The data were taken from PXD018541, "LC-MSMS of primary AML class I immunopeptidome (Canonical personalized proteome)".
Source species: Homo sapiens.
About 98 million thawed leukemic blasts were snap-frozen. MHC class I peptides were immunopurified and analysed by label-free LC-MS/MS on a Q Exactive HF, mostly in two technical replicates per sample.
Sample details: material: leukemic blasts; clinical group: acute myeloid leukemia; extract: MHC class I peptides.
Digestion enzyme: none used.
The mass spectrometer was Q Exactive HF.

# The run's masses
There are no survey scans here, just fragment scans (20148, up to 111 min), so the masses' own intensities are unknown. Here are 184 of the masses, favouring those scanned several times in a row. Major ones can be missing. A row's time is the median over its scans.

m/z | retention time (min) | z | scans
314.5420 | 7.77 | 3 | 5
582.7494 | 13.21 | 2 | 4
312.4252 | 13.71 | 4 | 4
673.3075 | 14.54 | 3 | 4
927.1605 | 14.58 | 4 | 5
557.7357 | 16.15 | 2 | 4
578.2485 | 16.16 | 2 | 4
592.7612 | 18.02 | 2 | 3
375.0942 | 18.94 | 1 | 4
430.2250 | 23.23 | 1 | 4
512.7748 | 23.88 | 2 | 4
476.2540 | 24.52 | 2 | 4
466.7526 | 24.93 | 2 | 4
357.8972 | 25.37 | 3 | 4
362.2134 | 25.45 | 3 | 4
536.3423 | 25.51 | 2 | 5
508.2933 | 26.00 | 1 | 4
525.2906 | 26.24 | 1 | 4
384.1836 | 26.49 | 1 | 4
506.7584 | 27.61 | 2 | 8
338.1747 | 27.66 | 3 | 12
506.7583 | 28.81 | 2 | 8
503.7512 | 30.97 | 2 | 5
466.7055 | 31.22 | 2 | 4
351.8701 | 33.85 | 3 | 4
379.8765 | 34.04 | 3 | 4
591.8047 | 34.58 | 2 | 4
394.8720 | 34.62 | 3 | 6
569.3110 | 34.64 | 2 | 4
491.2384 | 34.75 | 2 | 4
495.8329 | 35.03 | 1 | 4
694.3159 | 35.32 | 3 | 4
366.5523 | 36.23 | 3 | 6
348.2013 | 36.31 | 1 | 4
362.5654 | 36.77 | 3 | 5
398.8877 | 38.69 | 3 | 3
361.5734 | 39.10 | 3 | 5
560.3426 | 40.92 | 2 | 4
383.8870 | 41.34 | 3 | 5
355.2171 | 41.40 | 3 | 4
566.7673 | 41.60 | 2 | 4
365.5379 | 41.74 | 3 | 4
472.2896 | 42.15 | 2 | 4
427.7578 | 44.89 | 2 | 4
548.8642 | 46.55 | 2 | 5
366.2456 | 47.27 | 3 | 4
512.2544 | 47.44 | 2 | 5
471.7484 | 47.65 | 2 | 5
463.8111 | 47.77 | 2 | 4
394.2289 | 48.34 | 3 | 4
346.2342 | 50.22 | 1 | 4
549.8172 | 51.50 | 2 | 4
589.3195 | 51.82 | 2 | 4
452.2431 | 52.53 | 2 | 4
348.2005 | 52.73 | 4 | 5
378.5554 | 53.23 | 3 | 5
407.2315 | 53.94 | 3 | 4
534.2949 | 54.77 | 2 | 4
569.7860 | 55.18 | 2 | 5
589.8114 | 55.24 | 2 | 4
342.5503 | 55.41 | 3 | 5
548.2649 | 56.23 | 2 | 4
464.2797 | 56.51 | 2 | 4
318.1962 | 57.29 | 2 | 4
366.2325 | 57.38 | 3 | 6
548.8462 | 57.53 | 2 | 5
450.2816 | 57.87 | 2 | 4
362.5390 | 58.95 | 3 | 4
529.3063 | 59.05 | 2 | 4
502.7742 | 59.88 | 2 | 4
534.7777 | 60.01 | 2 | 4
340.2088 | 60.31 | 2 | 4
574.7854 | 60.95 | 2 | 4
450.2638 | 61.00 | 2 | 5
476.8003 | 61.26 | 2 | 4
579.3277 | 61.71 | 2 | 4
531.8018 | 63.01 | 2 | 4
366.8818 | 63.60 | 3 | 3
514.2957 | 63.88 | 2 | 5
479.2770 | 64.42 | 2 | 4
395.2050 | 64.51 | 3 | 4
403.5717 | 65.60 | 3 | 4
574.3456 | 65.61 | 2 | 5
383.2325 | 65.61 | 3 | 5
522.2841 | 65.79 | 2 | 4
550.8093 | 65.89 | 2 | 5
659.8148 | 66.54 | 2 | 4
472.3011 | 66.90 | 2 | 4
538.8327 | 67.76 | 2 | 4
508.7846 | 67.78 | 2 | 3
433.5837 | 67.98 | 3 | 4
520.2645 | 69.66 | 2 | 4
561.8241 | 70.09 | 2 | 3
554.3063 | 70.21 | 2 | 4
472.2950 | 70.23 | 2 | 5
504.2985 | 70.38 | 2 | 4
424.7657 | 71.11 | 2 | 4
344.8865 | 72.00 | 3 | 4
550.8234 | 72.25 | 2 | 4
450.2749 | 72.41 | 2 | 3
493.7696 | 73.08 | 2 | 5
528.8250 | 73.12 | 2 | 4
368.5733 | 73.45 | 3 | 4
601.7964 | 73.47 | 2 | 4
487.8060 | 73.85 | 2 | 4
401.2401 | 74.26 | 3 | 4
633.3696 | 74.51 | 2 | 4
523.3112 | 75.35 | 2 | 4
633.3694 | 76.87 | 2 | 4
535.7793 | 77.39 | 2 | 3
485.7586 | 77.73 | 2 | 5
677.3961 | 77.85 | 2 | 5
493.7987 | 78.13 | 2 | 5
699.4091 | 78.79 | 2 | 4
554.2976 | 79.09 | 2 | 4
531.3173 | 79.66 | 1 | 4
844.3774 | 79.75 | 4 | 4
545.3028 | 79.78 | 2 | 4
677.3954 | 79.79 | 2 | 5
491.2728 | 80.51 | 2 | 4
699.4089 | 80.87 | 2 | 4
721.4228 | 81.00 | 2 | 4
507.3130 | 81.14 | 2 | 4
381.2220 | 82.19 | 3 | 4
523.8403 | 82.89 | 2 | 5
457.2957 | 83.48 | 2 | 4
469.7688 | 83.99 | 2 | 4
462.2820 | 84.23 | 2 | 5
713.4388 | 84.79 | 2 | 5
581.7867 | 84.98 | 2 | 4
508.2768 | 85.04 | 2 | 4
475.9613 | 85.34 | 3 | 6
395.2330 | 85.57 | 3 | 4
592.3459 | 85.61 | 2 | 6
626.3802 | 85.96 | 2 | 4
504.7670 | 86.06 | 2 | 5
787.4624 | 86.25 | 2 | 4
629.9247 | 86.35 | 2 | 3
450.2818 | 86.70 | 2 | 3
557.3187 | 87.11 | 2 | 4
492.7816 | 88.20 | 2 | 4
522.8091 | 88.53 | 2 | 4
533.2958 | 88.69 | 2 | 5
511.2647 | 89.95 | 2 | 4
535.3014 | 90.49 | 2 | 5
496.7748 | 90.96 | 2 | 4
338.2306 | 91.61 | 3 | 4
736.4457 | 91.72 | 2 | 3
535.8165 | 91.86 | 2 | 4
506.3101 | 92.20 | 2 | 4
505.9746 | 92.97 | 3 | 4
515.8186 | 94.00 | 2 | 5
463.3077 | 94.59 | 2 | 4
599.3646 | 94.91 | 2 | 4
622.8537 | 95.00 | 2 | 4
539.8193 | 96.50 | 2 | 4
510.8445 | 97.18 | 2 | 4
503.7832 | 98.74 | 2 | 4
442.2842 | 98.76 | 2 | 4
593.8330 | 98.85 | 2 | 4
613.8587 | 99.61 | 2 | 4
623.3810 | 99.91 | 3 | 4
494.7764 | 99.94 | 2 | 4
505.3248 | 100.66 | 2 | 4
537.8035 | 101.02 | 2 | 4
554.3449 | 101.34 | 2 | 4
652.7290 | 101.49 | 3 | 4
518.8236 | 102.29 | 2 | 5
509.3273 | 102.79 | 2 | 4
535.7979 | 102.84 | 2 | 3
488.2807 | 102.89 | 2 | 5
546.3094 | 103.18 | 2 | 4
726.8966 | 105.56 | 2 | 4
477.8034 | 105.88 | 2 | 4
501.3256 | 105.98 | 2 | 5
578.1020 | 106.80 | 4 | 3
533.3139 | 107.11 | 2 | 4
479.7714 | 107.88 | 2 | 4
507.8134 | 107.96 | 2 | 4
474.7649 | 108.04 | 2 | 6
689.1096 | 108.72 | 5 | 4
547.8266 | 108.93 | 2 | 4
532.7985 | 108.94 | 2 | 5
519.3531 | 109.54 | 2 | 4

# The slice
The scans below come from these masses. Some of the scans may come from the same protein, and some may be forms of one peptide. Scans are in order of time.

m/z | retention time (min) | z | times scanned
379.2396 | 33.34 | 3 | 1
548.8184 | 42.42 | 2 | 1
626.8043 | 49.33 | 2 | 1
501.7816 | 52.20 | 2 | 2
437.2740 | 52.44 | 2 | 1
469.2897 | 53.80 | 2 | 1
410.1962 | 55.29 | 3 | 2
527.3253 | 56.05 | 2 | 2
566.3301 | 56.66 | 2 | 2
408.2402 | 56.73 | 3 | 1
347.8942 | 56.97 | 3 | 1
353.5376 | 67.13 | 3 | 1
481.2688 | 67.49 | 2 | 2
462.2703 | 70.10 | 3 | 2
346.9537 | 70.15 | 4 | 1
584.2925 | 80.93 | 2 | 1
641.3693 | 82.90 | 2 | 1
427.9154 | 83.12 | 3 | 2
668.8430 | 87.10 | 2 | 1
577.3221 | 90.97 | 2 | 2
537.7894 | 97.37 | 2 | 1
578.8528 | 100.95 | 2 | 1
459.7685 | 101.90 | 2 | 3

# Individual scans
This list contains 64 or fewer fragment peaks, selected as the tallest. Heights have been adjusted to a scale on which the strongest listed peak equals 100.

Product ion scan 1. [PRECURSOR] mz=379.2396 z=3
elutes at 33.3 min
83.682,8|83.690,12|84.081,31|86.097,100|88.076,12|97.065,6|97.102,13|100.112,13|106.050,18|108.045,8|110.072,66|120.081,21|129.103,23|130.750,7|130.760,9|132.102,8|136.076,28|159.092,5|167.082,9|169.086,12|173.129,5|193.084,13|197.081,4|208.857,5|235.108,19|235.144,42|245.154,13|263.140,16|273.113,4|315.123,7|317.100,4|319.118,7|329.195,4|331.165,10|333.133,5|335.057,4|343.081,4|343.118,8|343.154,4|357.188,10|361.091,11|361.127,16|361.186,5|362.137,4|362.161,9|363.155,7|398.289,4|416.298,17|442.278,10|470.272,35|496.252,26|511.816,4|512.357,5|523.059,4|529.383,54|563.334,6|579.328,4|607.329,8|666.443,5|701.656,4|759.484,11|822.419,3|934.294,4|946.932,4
Match: ERALHIRKL (firm)
Protein: SLIT-ROBO Rho GTPase-activating protein 1 (SRGAP1, Q7Z6B7)
Ions assigned: 132.10 = y1 | 416.30 = y3 | 529.38 = y4 | 666.44 = y5 | 357.19 = b3 | 470.27 = b4 | 607.33 = b5 | 398.29 = y3-H2O | 512.36 = y4-NH3 | 329.20 = a3 | 442.28 = a4 | 84.08 = immonium K-NH3 | 86.10 = immonium L/I | 110.07 = immonium H

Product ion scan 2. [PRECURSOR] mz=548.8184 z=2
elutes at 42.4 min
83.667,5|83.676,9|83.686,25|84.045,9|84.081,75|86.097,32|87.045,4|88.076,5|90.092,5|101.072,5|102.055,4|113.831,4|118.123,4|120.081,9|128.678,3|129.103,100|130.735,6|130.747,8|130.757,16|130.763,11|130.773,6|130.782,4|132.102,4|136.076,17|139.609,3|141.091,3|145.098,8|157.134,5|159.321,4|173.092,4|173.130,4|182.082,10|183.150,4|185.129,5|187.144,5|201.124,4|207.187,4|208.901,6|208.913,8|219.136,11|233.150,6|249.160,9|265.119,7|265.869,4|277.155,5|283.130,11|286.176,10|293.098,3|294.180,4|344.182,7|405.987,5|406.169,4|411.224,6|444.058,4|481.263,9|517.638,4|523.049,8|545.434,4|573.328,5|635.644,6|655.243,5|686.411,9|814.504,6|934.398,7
Match: KTLTELKTY (good)
Protein: Coiled-coil domain-containing protein 93 (CCDC93, Q567U6)
Ions assigned: 182.08 = y1 | 283.13 = y2 | 411.22 = y3 | 573.33 = b5 | 686.41 = b6 | 814.50 = b7 | 265.12 = y2-H2O | 84.05 = immonium E-H2O | 84.08 = immonium K-NH3 | 86.10 = immonium L/I | 102.06 = immonium E | 136.08 = immonium Y

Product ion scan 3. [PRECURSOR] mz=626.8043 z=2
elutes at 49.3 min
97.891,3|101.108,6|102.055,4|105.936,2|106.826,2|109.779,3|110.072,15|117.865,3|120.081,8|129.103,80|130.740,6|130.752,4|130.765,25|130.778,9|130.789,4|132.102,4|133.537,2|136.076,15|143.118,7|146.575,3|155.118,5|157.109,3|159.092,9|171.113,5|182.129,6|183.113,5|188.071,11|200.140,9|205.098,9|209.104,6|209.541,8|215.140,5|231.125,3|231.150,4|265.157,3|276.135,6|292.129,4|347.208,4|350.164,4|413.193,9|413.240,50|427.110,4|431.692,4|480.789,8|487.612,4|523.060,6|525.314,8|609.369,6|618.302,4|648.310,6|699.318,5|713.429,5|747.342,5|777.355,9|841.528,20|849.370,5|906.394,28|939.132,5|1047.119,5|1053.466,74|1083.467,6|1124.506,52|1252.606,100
Match: KAFEEERASW (firm)
Protein: Afadin- and alpha-actinin-binding protein (SSX2IP, Q9Y2D8)
Ions assigned: 205.10 = y1 | 292.13 = y2 | 648.31 = y5 | 777.36 = y6 | 906.39 = y7 | 1053.47 = y8 | 1124.51 = y9 | 200.14 = b2 | 347.21 = b3 | 182.13 = b2-H2O | 183.11 = b2-NH3 | 101.11 = a1 | 102.06 = immonium E | 120.08 = immonium F | 159.09 = immonium W

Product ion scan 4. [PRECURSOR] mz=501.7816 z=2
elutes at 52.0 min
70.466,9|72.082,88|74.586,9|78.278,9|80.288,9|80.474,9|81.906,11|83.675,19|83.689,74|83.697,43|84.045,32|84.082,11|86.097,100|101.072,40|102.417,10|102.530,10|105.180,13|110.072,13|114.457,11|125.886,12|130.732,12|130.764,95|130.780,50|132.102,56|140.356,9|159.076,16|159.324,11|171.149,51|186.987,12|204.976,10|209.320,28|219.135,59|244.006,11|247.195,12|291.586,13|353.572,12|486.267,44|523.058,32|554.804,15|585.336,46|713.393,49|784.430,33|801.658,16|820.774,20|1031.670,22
Match: RLSEVQASL (good)
Protein: DnaJ homolog subfamily B member 12 (DNAJB12, Q9NXW2)
Ions assigned: 132.10 = y1 | 219.14 = y2 | 486.27 = b4 | 585.34 = b5 | 713.39 = b6 | 784.43 = b7 | 72.08 = immonium V | 84.05 = immonium E-H2O | 86.10 = immonium L/I | 101.07 = immonium Q

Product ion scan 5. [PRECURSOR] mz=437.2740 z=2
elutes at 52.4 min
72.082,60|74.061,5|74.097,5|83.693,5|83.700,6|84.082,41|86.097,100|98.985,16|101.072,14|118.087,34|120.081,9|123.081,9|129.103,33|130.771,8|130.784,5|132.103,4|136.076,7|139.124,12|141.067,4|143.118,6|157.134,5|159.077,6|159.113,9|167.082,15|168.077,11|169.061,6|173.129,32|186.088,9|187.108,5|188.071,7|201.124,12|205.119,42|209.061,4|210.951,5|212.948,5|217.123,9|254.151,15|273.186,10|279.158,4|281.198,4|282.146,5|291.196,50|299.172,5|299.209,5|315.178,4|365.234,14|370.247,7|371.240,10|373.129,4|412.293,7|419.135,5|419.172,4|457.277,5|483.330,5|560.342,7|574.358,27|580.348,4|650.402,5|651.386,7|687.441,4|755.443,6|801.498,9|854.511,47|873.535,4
Match: AVKALVSSV (fair)
Ions assigned: 118.09 = y1 | 205.12 = y2 | 299.21 = b3 | 370.25 = b4 | 483.33 = b5 | 187.11 = y2-H2O | 281.20 = b3-H2O | 143.12 = a2 | 412.29 = internal VKAL | 72.08 = immonium V | 84.08 = immonium K-NH3 | 86.10 = immonium L/I

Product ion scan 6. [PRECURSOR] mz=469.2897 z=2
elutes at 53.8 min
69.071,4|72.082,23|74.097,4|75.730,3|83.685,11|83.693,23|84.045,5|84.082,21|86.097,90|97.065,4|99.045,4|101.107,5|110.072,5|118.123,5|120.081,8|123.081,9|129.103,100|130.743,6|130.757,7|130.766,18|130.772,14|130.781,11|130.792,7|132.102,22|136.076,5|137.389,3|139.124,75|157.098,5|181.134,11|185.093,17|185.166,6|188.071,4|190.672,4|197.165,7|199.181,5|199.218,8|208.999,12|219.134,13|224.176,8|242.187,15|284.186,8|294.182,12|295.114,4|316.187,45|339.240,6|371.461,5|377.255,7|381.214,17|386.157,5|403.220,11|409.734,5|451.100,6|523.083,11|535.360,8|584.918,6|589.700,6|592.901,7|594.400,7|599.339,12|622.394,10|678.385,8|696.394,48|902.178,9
Match: KIPPVSPSI (firm)
Protein: Arrestin domain-containing protein 3 (ARRDC3, Q96B67)
Ions assigned: 132.10 = y1 | 219.13 = y2 | 316.19 = y3 | 403.22 = y4 | 599.34 = y6 | 696.39 = y7 | 242.19 = b2 | 339.24 = b3 | 535.36 = b5 | 622.39 = b6 | 678.39 = y7-H2O | 224.18 = b2-H2O | 101.11 = a1 | 594.40 = a6 | 294.18 = internal PPV | 381.21 = internal PPVS | 72.08 = immonium V | 84.08 = immonium K-NH3 | 86.10 = immonium L/I

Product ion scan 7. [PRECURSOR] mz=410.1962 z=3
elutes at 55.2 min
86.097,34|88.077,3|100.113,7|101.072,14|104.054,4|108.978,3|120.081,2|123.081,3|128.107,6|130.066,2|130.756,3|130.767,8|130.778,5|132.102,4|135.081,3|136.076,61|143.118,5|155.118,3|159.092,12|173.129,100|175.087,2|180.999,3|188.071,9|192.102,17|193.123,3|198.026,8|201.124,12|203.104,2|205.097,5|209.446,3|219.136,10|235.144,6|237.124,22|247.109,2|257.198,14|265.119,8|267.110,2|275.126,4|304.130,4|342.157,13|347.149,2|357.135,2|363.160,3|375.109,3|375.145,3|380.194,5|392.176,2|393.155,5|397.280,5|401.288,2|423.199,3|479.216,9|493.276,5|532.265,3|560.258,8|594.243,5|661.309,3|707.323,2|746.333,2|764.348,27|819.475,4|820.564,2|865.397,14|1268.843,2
Match: TVYTGIDHHW (firm)
Protein: DDB1- and CUL4-associated factor 13 (DCAF13, Q9NV06)
Ions assigned: 205.10 = y1 | 342.16 = y2 | 479.22 = y3 | 594.24 = y4 | 707.32 = y5 | 764.35 = y6 | 865.40 = y7 | 201.12 = b2 | 746.33 = y6-H2O | 173.13 = a2 | 237.12 = internal YT-CO | 247.11 = internal YT-H2O | 265.12 = internal YT | 275.13 = internal HH | 423.20 = internal GIDH | 86.10 = immonium L/I | 136.08 = immonium Y | 159.09 = immonium W

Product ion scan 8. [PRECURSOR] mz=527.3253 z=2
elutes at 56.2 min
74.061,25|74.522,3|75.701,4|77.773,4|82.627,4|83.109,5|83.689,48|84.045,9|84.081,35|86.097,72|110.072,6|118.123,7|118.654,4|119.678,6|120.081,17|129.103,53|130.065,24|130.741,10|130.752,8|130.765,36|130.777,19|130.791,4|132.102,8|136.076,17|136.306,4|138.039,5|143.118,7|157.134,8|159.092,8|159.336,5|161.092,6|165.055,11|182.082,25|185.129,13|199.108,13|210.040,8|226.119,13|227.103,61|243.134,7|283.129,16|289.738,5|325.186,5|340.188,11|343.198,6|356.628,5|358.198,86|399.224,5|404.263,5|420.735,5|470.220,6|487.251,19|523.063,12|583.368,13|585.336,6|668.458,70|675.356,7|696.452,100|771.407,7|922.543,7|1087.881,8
Match: not identified

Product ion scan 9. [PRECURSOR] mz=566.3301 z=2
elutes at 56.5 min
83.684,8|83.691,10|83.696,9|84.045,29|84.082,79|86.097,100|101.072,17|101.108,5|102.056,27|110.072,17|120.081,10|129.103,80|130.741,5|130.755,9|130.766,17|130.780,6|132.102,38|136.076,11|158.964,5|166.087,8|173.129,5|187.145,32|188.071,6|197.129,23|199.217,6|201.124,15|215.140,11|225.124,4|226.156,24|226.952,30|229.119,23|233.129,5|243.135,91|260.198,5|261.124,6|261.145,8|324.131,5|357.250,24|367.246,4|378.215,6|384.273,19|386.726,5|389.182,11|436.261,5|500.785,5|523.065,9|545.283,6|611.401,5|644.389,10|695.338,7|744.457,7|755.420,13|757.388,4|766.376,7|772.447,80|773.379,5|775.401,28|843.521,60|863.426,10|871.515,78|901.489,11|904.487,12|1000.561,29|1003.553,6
Match: KVRPYQVEL (firm)
Protein: Elongator complex protein 3 (ELP3, Q9H9T3)
Ions assigned: 132.10 = y1 | 261.15 = y2 | 904.49 = y7 | 1003.55 = y8 | 384.27 = b3 | 644.39 = b5 | 772.45 = b6 | 386.73 = b6++ | 871.52 = b7 | 436.26 = b7++ | 1000.56 = b8 | 500.79 = b8++ | 243.14 = y2-H2O | 367.25 = b3-NH3 | 755.42 = b6-NH3 | 378.22 = b6-NH3++ | 101.11 = a1 | 744.46 = a6 | 843.52 = a7 | 201.12 = internal VE-CO | 229.12 = internal VE | 233.13 = internal PY-CO | 261.12 = internal PY | 389.18 = internal PYQ | 545.28 = internal RPYQ | 84.05 = immonium E-H2O | 84.08 = immonium K-NH3 | 86.10 = immonium L/I | 101.07 = immonium Q | 102.06 = immonium E | 136.08 = immonium Y

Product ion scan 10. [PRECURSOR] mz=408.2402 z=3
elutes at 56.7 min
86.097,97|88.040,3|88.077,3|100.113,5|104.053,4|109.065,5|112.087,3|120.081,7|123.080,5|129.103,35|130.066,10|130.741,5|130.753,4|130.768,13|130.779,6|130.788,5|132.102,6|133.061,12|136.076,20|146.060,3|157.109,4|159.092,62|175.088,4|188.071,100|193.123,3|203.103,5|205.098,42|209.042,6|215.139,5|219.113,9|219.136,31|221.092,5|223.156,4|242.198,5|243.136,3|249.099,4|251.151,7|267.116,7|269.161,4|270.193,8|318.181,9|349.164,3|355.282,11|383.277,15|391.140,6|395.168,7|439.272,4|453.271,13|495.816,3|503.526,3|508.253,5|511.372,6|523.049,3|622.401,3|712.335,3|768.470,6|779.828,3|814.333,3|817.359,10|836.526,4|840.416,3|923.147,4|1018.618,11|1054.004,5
Match: RLLKEQHLW (firm)
Protein: Rho GTPase-activating protein 7 (DLC1, Q96QB1)
Ions assigned: 205.10 = y1 | 318.18 = y2 | 712.34 = y5 | 270.19 = b2 | 383.28 = b3 | 511.37 = b4 | 768.47 = b6 | 453.27 = b7++ | 1018.62 = b8 | 622.40 = b5-H2O | 242.20 = a2 | 355.28 = a3 | 223.16 = internal HL-CO | 251.15 = internal HL | 395.17 = internal EQH | 508.25 = internal EQHL | 86.10 = immonium L/I | 112.09 = immonium R-NH3 | 159.09 = immonium W

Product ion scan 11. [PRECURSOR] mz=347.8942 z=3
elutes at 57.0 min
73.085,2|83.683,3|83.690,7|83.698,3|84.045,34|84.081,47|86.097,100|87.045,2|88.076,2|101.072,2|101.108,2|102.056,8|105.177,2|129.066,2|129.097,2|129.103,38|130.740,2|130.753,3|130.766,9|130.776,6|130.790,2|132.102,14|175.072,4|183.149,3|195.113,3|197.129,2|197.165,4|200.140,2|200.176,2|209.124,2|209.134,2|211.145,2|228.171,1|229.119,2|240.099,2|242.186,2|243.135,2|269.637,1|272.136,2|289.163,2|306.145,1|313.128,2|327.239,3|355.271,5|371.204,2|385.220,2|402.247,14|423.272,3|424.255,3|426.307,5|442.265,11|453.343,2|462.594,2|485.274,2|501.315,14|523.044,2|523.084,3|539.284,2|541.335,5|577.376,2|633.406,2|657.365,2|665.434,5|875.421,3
Match: KLLAKVEQL (firm)
Protein: Putative RNA-binding protein Luc7-like 2 (LUC7L2, Q9Y383)
Ions assigned: 132.10 = y1 | 242.19 = b2 | 355.27 = b3 | 426.31 = b4 | 327.24 = b6++ | 243.14 = y2-NH3 | 101.11 = a1 | 485.27 = internal KVEQ | 84.05 = immonium E-H2O | 84.08 = immonium K-NH3 | 86.10 = immonium L/I | 101.07 = immonium Q | 102.06 = immonium E
Probable co-eluting peptide: KVVDVVRNL (3+, m/z 347.88): 228.17 = b2 | 402.25 = y3 | 442.27 = b4 | 501.32 = y4 | 541.34 = b5

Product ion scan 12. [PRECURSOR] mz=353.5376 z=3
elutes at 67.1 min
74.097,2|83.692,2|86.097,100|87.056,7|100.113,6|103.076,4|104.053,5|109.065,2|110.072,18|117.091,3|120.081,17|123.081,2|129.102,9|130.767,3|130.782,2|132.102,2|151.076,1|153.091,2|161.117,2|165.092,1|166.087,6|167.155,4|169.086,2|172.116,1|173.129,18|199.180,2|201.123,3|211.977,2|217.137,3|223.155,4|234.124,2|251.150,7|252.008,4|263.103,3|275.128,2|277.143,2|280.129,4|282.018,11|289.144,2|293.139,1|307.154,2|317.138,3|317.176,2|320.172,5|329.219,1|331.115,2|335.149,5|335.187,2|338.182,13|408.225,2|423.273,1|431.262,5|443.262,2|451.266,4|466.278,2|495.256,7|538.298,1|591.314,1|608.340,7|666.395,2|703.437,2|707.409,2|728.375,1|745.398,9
Match: LSIHISKNF (firm)
Protein: PITH domain-containing protein 1 (PITHD1, Q9GZP4)
Ions assigned: 166.09 = y1 | 280.13 = y2 | 408.23 = y3 | 495.26 = y4 | 608.34 = y5 | 745.40 = y6 | 201.12 = b2 | 451.27 = b4 | 263.10 = y2-NH3 | 591.31 = y5-NH3 | 728.38 = y6-NH3 | 173.13 = a2 | 423.27 = a4 | 223.16 = internal IH-CO | 251.15 = internal IH | 320.17 = internal SIH-H2O | 329.22 = internal ISK | 338.18 = internal SIH | 443.26 = internal ISKN | 466.28 = internal HISK | 86.10 = immonium L/I | 87.06 = immonium N | 110.07 = immonium H | 120.08 = immonium F

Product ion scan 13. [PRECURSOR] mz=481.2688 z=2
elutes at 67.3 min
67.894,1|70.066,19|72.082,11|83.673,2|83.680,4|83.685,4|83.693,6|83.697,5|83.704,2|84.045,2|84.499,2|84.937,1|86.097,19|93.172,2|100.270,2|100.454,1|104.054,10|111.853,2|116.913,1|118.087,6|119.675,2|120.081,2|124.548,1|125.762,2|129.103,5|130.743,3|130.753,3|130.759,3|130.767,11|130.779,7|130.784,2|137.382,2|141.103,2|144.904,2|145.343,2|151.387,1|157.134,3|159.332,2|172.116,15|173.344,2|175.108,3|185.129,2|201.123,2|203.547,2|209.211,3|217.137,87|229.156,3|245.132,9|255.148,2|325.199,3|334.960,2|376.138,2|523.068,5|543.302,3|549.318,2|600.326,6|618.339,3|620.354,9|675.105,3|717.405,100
Match: MIPARFAGV (firm)
Protein: von Willebrand factor (VWF, P04275)
Ions assigned: 118.09 = y1 | 175.11 = y2 | 549.32 = y5 | 620.35 = y6 | 717.41 = y7 | 245.13 = b2 | 217.14 = a2 | 325.20 = internal PAR | 543.30 = internal PARFA | 600.33 = internal PARFAG | 70.07 = immonium P | 72.08 = immonium V | 86.10 = immonium L/I | 104.05 = immonium M | 120.08 = immonium F

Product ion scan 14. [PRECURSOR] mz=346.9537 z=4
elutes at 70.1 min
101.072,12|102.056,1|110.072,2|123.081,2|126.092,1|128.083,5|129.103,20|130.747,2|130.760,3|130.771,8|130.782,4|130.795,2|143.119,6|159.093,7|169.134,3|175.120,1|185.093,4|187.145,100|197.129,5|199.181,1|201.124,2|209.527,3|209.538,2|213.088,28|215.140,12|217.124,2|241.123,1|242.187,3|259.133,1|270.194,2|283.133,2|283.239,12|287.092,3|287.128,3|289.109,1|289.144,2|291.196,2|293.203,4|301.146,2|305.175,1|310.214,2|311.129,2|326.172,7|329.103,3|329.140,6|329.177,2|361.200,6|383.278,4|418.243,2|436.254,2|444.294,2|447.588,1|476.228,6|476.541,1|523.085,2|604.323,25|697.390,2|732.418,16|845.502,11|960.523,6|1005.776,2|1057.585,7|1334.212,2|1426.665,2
Match: ITIPDIKKDRW (firm)
Protein: Serine/threonine-protein kinase Chk1 (CHEK1, O14757)
Ions assigned: 361.20 = y2 | 476.23 = y3 | 604.32 = y4 | 732.42 = y5 | 845.50 = y6 | 960.52 = y7 | 1057.59 = y8 | 215.14 = b2 | 197.13 = b2-H2O | 310.21 = b3-H2O | 187.15 = a2 | 185.09 = internal PD-CO | 213.09 = internal PD | 242.19 = internal IK | 326.17 = internal IPD | 697.39 = internal PDIKKD | 159.09 = immonium W

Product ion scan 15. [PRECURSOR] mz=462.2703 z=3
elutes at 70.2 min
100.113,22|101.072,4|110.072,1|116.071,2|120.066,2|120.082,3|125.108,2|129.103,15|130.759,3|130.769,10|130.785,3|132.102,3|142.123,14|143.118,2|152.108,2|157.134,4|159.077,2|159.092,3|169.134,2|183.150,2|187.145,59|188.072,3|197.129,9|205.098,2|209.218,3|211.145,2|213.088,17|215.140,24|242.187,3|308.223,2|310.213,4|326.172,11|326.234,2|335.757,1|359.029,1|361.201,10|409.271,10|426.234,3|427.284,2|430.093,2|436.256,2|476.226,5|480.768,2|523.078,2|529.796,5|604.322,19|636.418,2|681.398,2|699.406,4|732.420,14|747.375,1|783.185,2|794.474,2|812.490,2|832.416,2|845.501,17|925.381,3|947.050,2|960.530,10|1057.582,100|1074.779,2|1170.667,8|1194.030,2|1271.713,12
Same neutral mass as scan 14, in a different charge state and at about the same time. Shared peaks include scan 14's b2, y2, y3, y4, y5, y6, y7 and y8.
Match: ITIPDIKKDRW (firm)
Protein: Serine/threonine-protein kinase Chk1 (CHEK1, O14757)
Ions assigned: 205.10 = y1 | 361.20 = y2 | 476.23 = y3 | 604.32 = y4 | 732.42 = y5 | 845.50 = y6 | 960.53 = y7 | 480.77 = y7++ | 1057.58 = y8 | 1170.67 = y9 | 1271.71 = y10 | 215.14 = b2 | 197.13 = b2-H2O | 310.21 = b3-H2O | 187.15 = a2 | 183.15 = internal IP-CO | 211.15 = internal IP | 213.09 = internal PD | 242.19 = internal IK | 326.17 = internal IPD | 159.09 = immonium W

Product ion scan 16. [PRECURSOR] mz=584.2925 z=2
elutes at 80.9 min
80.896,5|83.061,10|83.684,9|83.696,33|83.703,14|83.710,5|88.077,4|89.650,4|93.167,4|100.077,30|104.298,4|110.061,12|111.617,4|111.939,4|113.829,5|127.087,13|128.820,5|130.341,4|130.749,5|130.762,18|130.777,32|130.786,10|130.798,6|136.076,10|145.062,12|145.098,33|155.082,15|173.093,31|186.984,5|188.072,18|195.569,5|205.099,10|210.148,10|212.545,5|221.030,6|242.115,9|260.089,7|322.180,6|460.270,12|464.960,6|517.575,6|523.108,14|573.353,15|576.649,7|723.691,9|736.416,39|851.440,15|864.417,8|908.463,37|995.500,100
Match: ATSGDYLRVW (firm)
Protein: DDB1- and CUL4-associated factor 7 (DCAF7, P61962)
Ions assigned: 205.10 = y1 | 460.27 = y3 | 573.35 = y4 | 736.42 = y5 | 851.44 = y6 | 908.46 = y7 | 995.50 = y8 | 173.09 = b2 | 864.42 = b8 | 155.08 = b2-H2O | 242.12 = b3-H2O | 145.10 = a2 | 145.06 = internal SG | 260.09 = internal SGD | 136.08 = immonium Y

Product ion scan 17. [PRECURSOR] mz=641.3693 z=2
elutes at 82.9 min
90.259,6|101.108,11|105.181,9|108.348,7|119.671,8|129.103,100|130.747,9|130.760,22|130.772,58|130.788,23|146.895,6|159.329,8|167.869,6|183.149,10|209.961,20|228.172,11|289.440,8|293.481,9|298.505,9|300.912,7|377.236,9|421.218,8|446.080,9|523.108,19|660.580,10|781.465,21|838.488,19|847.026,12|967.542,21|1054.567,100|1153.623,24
Match: KVSEGPPLRLW (firm)
Protein: Rho GTPase-activating protein 7 (DLC1, Q96QB1)
Ions assigned: 781.47 = y6 | 838.49 = y7 | 967.54 = y8 | 1054.57 = y9 | 1153.62 = y10 | 228.17 = b2 | 101.11 = a1

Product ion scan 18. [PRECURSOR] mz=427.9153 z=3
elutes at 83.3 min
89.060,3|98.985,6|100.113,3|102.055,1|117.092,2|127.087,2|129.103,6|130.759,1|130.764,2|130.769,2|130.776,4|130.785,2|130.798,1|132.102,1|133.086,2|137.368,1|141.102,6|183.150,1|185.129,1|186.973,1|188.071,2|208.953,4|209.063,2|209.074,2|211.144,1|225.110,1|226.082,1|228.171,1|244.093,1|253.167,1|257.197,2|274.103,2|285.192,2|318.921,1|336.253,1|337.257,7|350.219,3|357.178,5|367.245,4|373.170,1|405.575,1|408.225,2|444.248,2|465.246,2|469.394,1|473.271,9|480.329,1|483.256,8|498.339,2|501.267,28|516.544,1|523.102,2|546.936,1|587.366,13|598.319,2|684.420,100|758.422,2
Match: KVSEGPPLRLW (firm)
Protein: Rho GTPase-activating protein 7 (DLC1, Q96QB1)
Ions assigned: 587.37 = y4 | 684.42 = y5 | 228.17 = b2 | 444.25 = b4 | 501.27 = b5 | 598.32 = b6 | 211.14 = b2-NH3 | 483.26 = b5-H2O | 473.27 = a5 | 274.10 = internal SEG | 367.25 = internal PLR | 373.17 = internal VSEG | 480.33 = internal PLRL | 102.06 = immonium E

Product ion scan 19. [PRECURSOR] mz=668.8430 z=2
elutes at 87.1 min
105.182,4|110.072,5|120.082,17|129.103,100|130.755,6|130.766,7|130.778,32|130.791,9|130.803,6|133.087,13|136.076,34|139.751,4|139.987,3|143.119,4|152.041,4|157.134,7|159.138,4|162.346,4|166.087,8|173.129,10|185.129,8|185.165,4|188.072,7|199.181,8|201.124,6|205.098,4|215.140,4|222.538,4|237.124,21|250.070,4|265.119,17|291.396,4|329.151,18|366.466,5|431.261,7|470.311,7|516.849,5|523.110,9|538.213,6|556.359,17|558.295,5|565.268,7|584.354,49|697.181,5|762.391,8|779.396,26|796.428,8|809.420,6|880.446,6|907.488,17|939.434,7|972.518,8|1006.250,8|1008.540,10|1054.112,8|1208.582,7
Match: KSFSDTLKTYF (firm)
Protein: Programmed cell death protein 10 (PDCD10, Q9BUL8)
Ions assigned: 166.09 = y1 | 329.15 = y2 | 558.30 = y4 | 1208.58 = y10 | 565.27 = b5 | 779.40 = b7 | 907.49 = b8 | 1008.54 = b9 | 120.08 = immonium F | 136.08 = immonium Y

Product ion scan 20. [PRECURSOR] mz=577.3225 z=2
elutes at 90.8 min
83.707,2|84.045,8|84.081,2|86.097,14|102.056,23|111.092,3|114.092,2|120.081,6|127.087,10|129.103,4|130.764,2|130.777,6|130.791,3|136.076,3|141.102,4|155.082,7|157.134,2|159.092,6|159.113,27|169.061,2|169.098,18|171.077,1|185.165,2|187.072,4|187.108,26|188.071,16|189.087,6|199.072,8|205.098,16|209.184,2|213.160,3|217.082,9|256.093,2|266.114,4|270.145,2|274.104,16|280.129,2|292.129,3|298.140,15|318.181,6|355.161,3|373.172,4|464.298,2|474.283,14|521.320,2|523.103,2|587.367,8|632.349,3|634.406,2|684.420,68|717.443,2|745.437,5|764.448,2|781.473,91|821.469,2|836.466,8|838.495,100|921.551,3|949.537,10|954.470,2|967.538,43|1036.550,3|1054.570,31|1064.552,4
Relative to scan 17, the neutral mass is about 128.09 Da lighter. The peaks in common include that scan's y6, y7, y8 and y9.
Match: VSEGPPLRLW (firm)
Protein: Rho GTPase-activating protein 7 (DLC1, Q96QB1)
Ions assigned: 205.10 = y1 | 318.18 = y2 | 474.28 = y3 | 587.37 = y4 | 684.42 = y5 | 781.47 = y6 | 838.50 = y7 | 967.54 = y8 | 1054.57 = y9 | 187.11 = b2 | 373.17 = b4 | 836.47 = b8 | 764.45 = y6-NH3 | 821.47 = y7-NH3 | 1036.55 = y9-H2O | 169.10 = b2-H2O | 298.14 = b3-H2O | 355.16 = b4-H2O | 159.11 = a2 | 127.09 = internal GP-CO | 155.08 = internal GP | 169.06 = internal EG-H2O | 187.07 = internal EG | 189.09 = internal SE-CO | 199.07 = internal SE-H2O | 217.08 = internal SE | 256.09 = internal SEG-H2O | 274.10 = internal SEG | 464.30 = internal PPLR | 84.05 = immonium E-H2O | 86.10 = immonium L/I | 102.06 = immonium E | 159.09 = immonium W

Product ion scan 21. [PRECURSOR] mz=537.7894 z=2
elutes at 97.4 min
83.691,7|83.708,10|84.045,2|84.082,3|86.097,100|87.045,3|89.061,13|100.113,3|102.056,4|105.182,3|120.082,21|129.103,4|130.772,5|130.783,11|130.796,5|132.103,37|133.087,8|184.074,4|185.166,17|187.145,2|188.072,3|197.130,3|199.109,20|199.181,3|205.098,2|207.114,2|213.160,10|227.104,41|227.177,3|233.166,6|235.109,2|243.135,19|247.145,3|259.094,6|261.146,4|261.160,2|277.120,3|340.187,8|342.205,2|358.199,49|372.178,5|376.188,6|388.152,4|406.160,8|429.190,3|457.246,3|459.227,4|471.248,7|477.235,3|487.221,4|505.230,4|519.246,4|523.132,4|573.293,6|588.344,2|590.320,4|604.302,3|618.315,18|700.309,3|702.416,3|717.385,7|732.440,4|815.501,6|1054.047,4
Match: VLEEFVPEI (firm)
Protein: MAP kinase-activating death domain protein (MADD, Q8WXG6)
Ions assigned: 132.10 = y1 | 261.15 = y2 | 358.20 = y3 | 213.16 = b2 | 342.21 = b3 | 471.25 = b4 | 618.32 = b5 | 717.39 = b6 | 243.14 = y2-H2O | 340.19 = y3-H2O | 185.17 = a2 | 590.32 = a5 | 197.13 = internal VP | 199.11 = internal PE-CO | 227.10 = internal PE | 247.15 = internal FV | 259.09 = internal EE | 277.12 = internal EF | 372.18 = internal LEE | 376.19 = internal EFV | 388.15 = internal EEF-H2O | 406.16 = internal EEF | 505.23 = internal EEFV | 519.25 = internal LEEF | 84.05 = immonium E-H2O | 86.10 = immonium L/I | 102.06 = immonium E | 120.08 = immonium F

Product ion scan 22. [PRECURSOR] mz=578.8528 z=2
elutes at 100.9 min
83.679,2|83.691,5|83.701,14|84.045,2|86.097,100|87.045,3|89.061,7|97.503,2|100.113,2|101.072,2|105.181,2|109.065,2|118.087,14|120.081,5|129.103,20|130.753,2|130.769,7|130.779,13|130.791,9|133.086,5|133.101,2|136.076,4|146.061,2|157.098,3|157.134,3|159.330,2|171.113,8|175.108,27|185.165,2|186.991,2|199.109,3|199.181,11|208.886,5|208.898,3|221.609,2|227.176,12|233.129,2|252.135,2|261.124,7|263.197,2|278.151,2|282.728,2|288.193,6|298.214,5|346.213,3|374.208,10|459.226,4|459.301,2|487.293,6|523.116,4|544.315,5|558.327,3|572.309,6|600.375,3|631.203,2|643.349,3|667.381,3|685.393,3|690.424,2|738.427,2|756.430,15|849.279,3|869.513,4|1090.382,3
Match: LLAPTPYIIGV (good)
Protein: MAP kinase-activating death domain protein (MADD, Q8WXG6)
Ions assigned: 118.09 = y1 | 175.11 = y2 | 288.19 = y3 | 227.18 = b2 | 298.21 = b3 | 756.43 = b7 | 869.51 = b8 | 157.10 = y2-H2O | 738.43 = b7-H2O | 199.18 = a2 | 171.11 = internal IG | 199.11 = internal PT | 233.13 = internal PY-CO | 261.12 = internal PY | 374.21 = internal PYI | 459.23 = internal PTPY | 487.29 = internal PYII | 544.32 = internal PYIIG | 572.31 = internal PTPYI | 685.39 = internal PTPYII | 86.10 = immonium L/I | 136.08 = immonium Y

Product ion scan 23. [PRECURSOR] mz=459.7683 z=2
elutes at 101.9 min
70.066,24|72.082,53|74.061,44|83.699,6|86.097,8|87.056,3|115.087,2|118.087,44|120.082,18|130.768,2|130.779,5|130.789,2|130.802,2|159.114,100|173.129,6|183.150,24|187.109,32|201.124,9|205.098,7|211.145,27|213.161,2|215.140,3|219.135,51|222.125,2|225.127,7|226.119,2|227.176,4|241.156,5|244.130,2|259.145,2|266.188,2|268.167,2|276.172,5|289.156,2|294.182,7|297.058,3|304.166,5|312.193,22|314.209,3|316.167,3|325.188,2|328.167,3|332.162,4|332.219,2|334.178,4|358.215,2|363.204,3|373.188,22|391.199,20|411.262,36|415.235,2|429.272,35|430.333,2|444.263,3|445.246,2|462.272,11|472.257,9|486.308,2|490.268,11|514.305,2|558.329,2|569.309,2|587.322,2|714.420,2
Match: SVFGVPLTV (firm)
Protein: Rho GTPase-activating protein 7 (DLC1, Q96QB1)
Ions assigned: 118.09 = y1 | 219.14 = y2 | 332.22 = y3 | 429.27 = y4 | 187.11 = b2 | 334.18 = b3 | 391.20 = b4 | 490.27 = b5 | 587.32 = b6 | 201.12 = y2-H2O | 314.21 = y3-H2O | 411.26 = y4-H2O | 714.42 = y7-H2O | 316.17 = b3-H2O | 373.19 = b4-H2O | 472.26 = b5-H2O | 569.31 = b6-H2O | 159.11 = a2 | 363.20 = a4 | 462.27 = a5 | 183.15 = internal PL-CO | 205.10 = internal FG | 211.15 = internal PL | 215.14 = internal LT | 294.18 = internal PLT-H2O | 304.17 = internal VFG | 312.19 = internal PLT | 70.07 = immonium P | 72.08 = immonium V | 74.06 = immonium T | 86.10 = immonium L/I | 120.08 = immonium F

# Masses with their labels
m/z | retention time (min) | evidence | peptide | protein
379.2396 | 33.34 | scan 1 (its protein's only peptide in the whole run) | ERALHIRKL | SRGAP1 (rests on one peptide)
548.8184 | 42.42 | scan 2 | KTLTELKTY | CCDC93
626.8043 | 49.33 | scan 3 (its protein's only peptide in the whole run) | KAFEEERASW | SSX2IP (rests on one peptide)
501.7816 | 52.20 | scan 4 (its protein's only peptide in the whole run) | RLSEVQASL | DNAJB12 (rests on one peptide)
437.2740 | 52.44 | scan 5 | AVKALVSSV (uncertain) | -
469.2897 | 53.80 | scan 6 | KIPPVSPSI | ARRDC3
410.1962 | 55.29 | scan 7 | TVYTGIDHHW | DCAF13
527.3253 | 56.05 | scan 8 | unlabelled | -
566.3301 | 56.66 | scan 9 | KVRPYQVEL | ELP3
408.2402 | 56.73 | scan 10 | RLLKEQHLW | DLC1
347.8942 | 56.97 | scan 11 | KLLAKVEQL | LUC7L2
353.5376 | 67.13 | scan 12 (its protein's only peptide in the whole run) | LSIHISKNF | PITHD1 (rests on one peptide)
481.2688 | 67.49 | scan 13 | MIPARFAGV | VWF
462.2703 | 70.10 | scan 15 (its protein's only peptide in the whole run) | ITIPDIKKDRW | CHEK1 (rests on one peptide)
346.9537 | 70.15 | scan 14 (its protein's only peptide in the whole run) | ITIPDIKKDRW | CHEK1 (rests on one peptide)
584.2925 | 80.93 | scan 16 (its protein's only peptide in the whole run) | ATSGDYLRVW | DCAF7 (rests on one peptide)
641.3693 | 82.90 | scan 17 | KVSEGPPLRLW | DLC1
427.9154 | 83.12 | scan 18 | KVSEGPPLRLW | DLC1
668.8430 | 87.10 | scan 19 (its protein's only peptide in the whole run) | KSFSDTLKTYF | PDCD10 (rests on one peptide)
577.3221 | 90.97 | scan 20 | VSEGPPLRLW | DLC1
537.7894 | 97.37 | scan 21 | VLEEFVPEI | MADD
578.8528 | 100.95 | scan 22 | LLAPTPYIIGV | MADD
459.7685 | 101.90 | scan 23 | SVFGVPLTV | DLC1

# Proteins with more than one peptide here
- Scans 10, 17, 18, 20 and 23: 4 peptides of Rho GTPase-activating protein 7 (DLC1, Q96QB1). These scans cover residues 1074-1082, 1358-1368 and 1384-1392 of its 1528 residues.
- Scans 21 and 22: 2 peptides of MAP kinase-activating death domain protein (MADD, Q8WXG6). These scans cover residues 367-377 and 1593-1601 of its 1647 residues.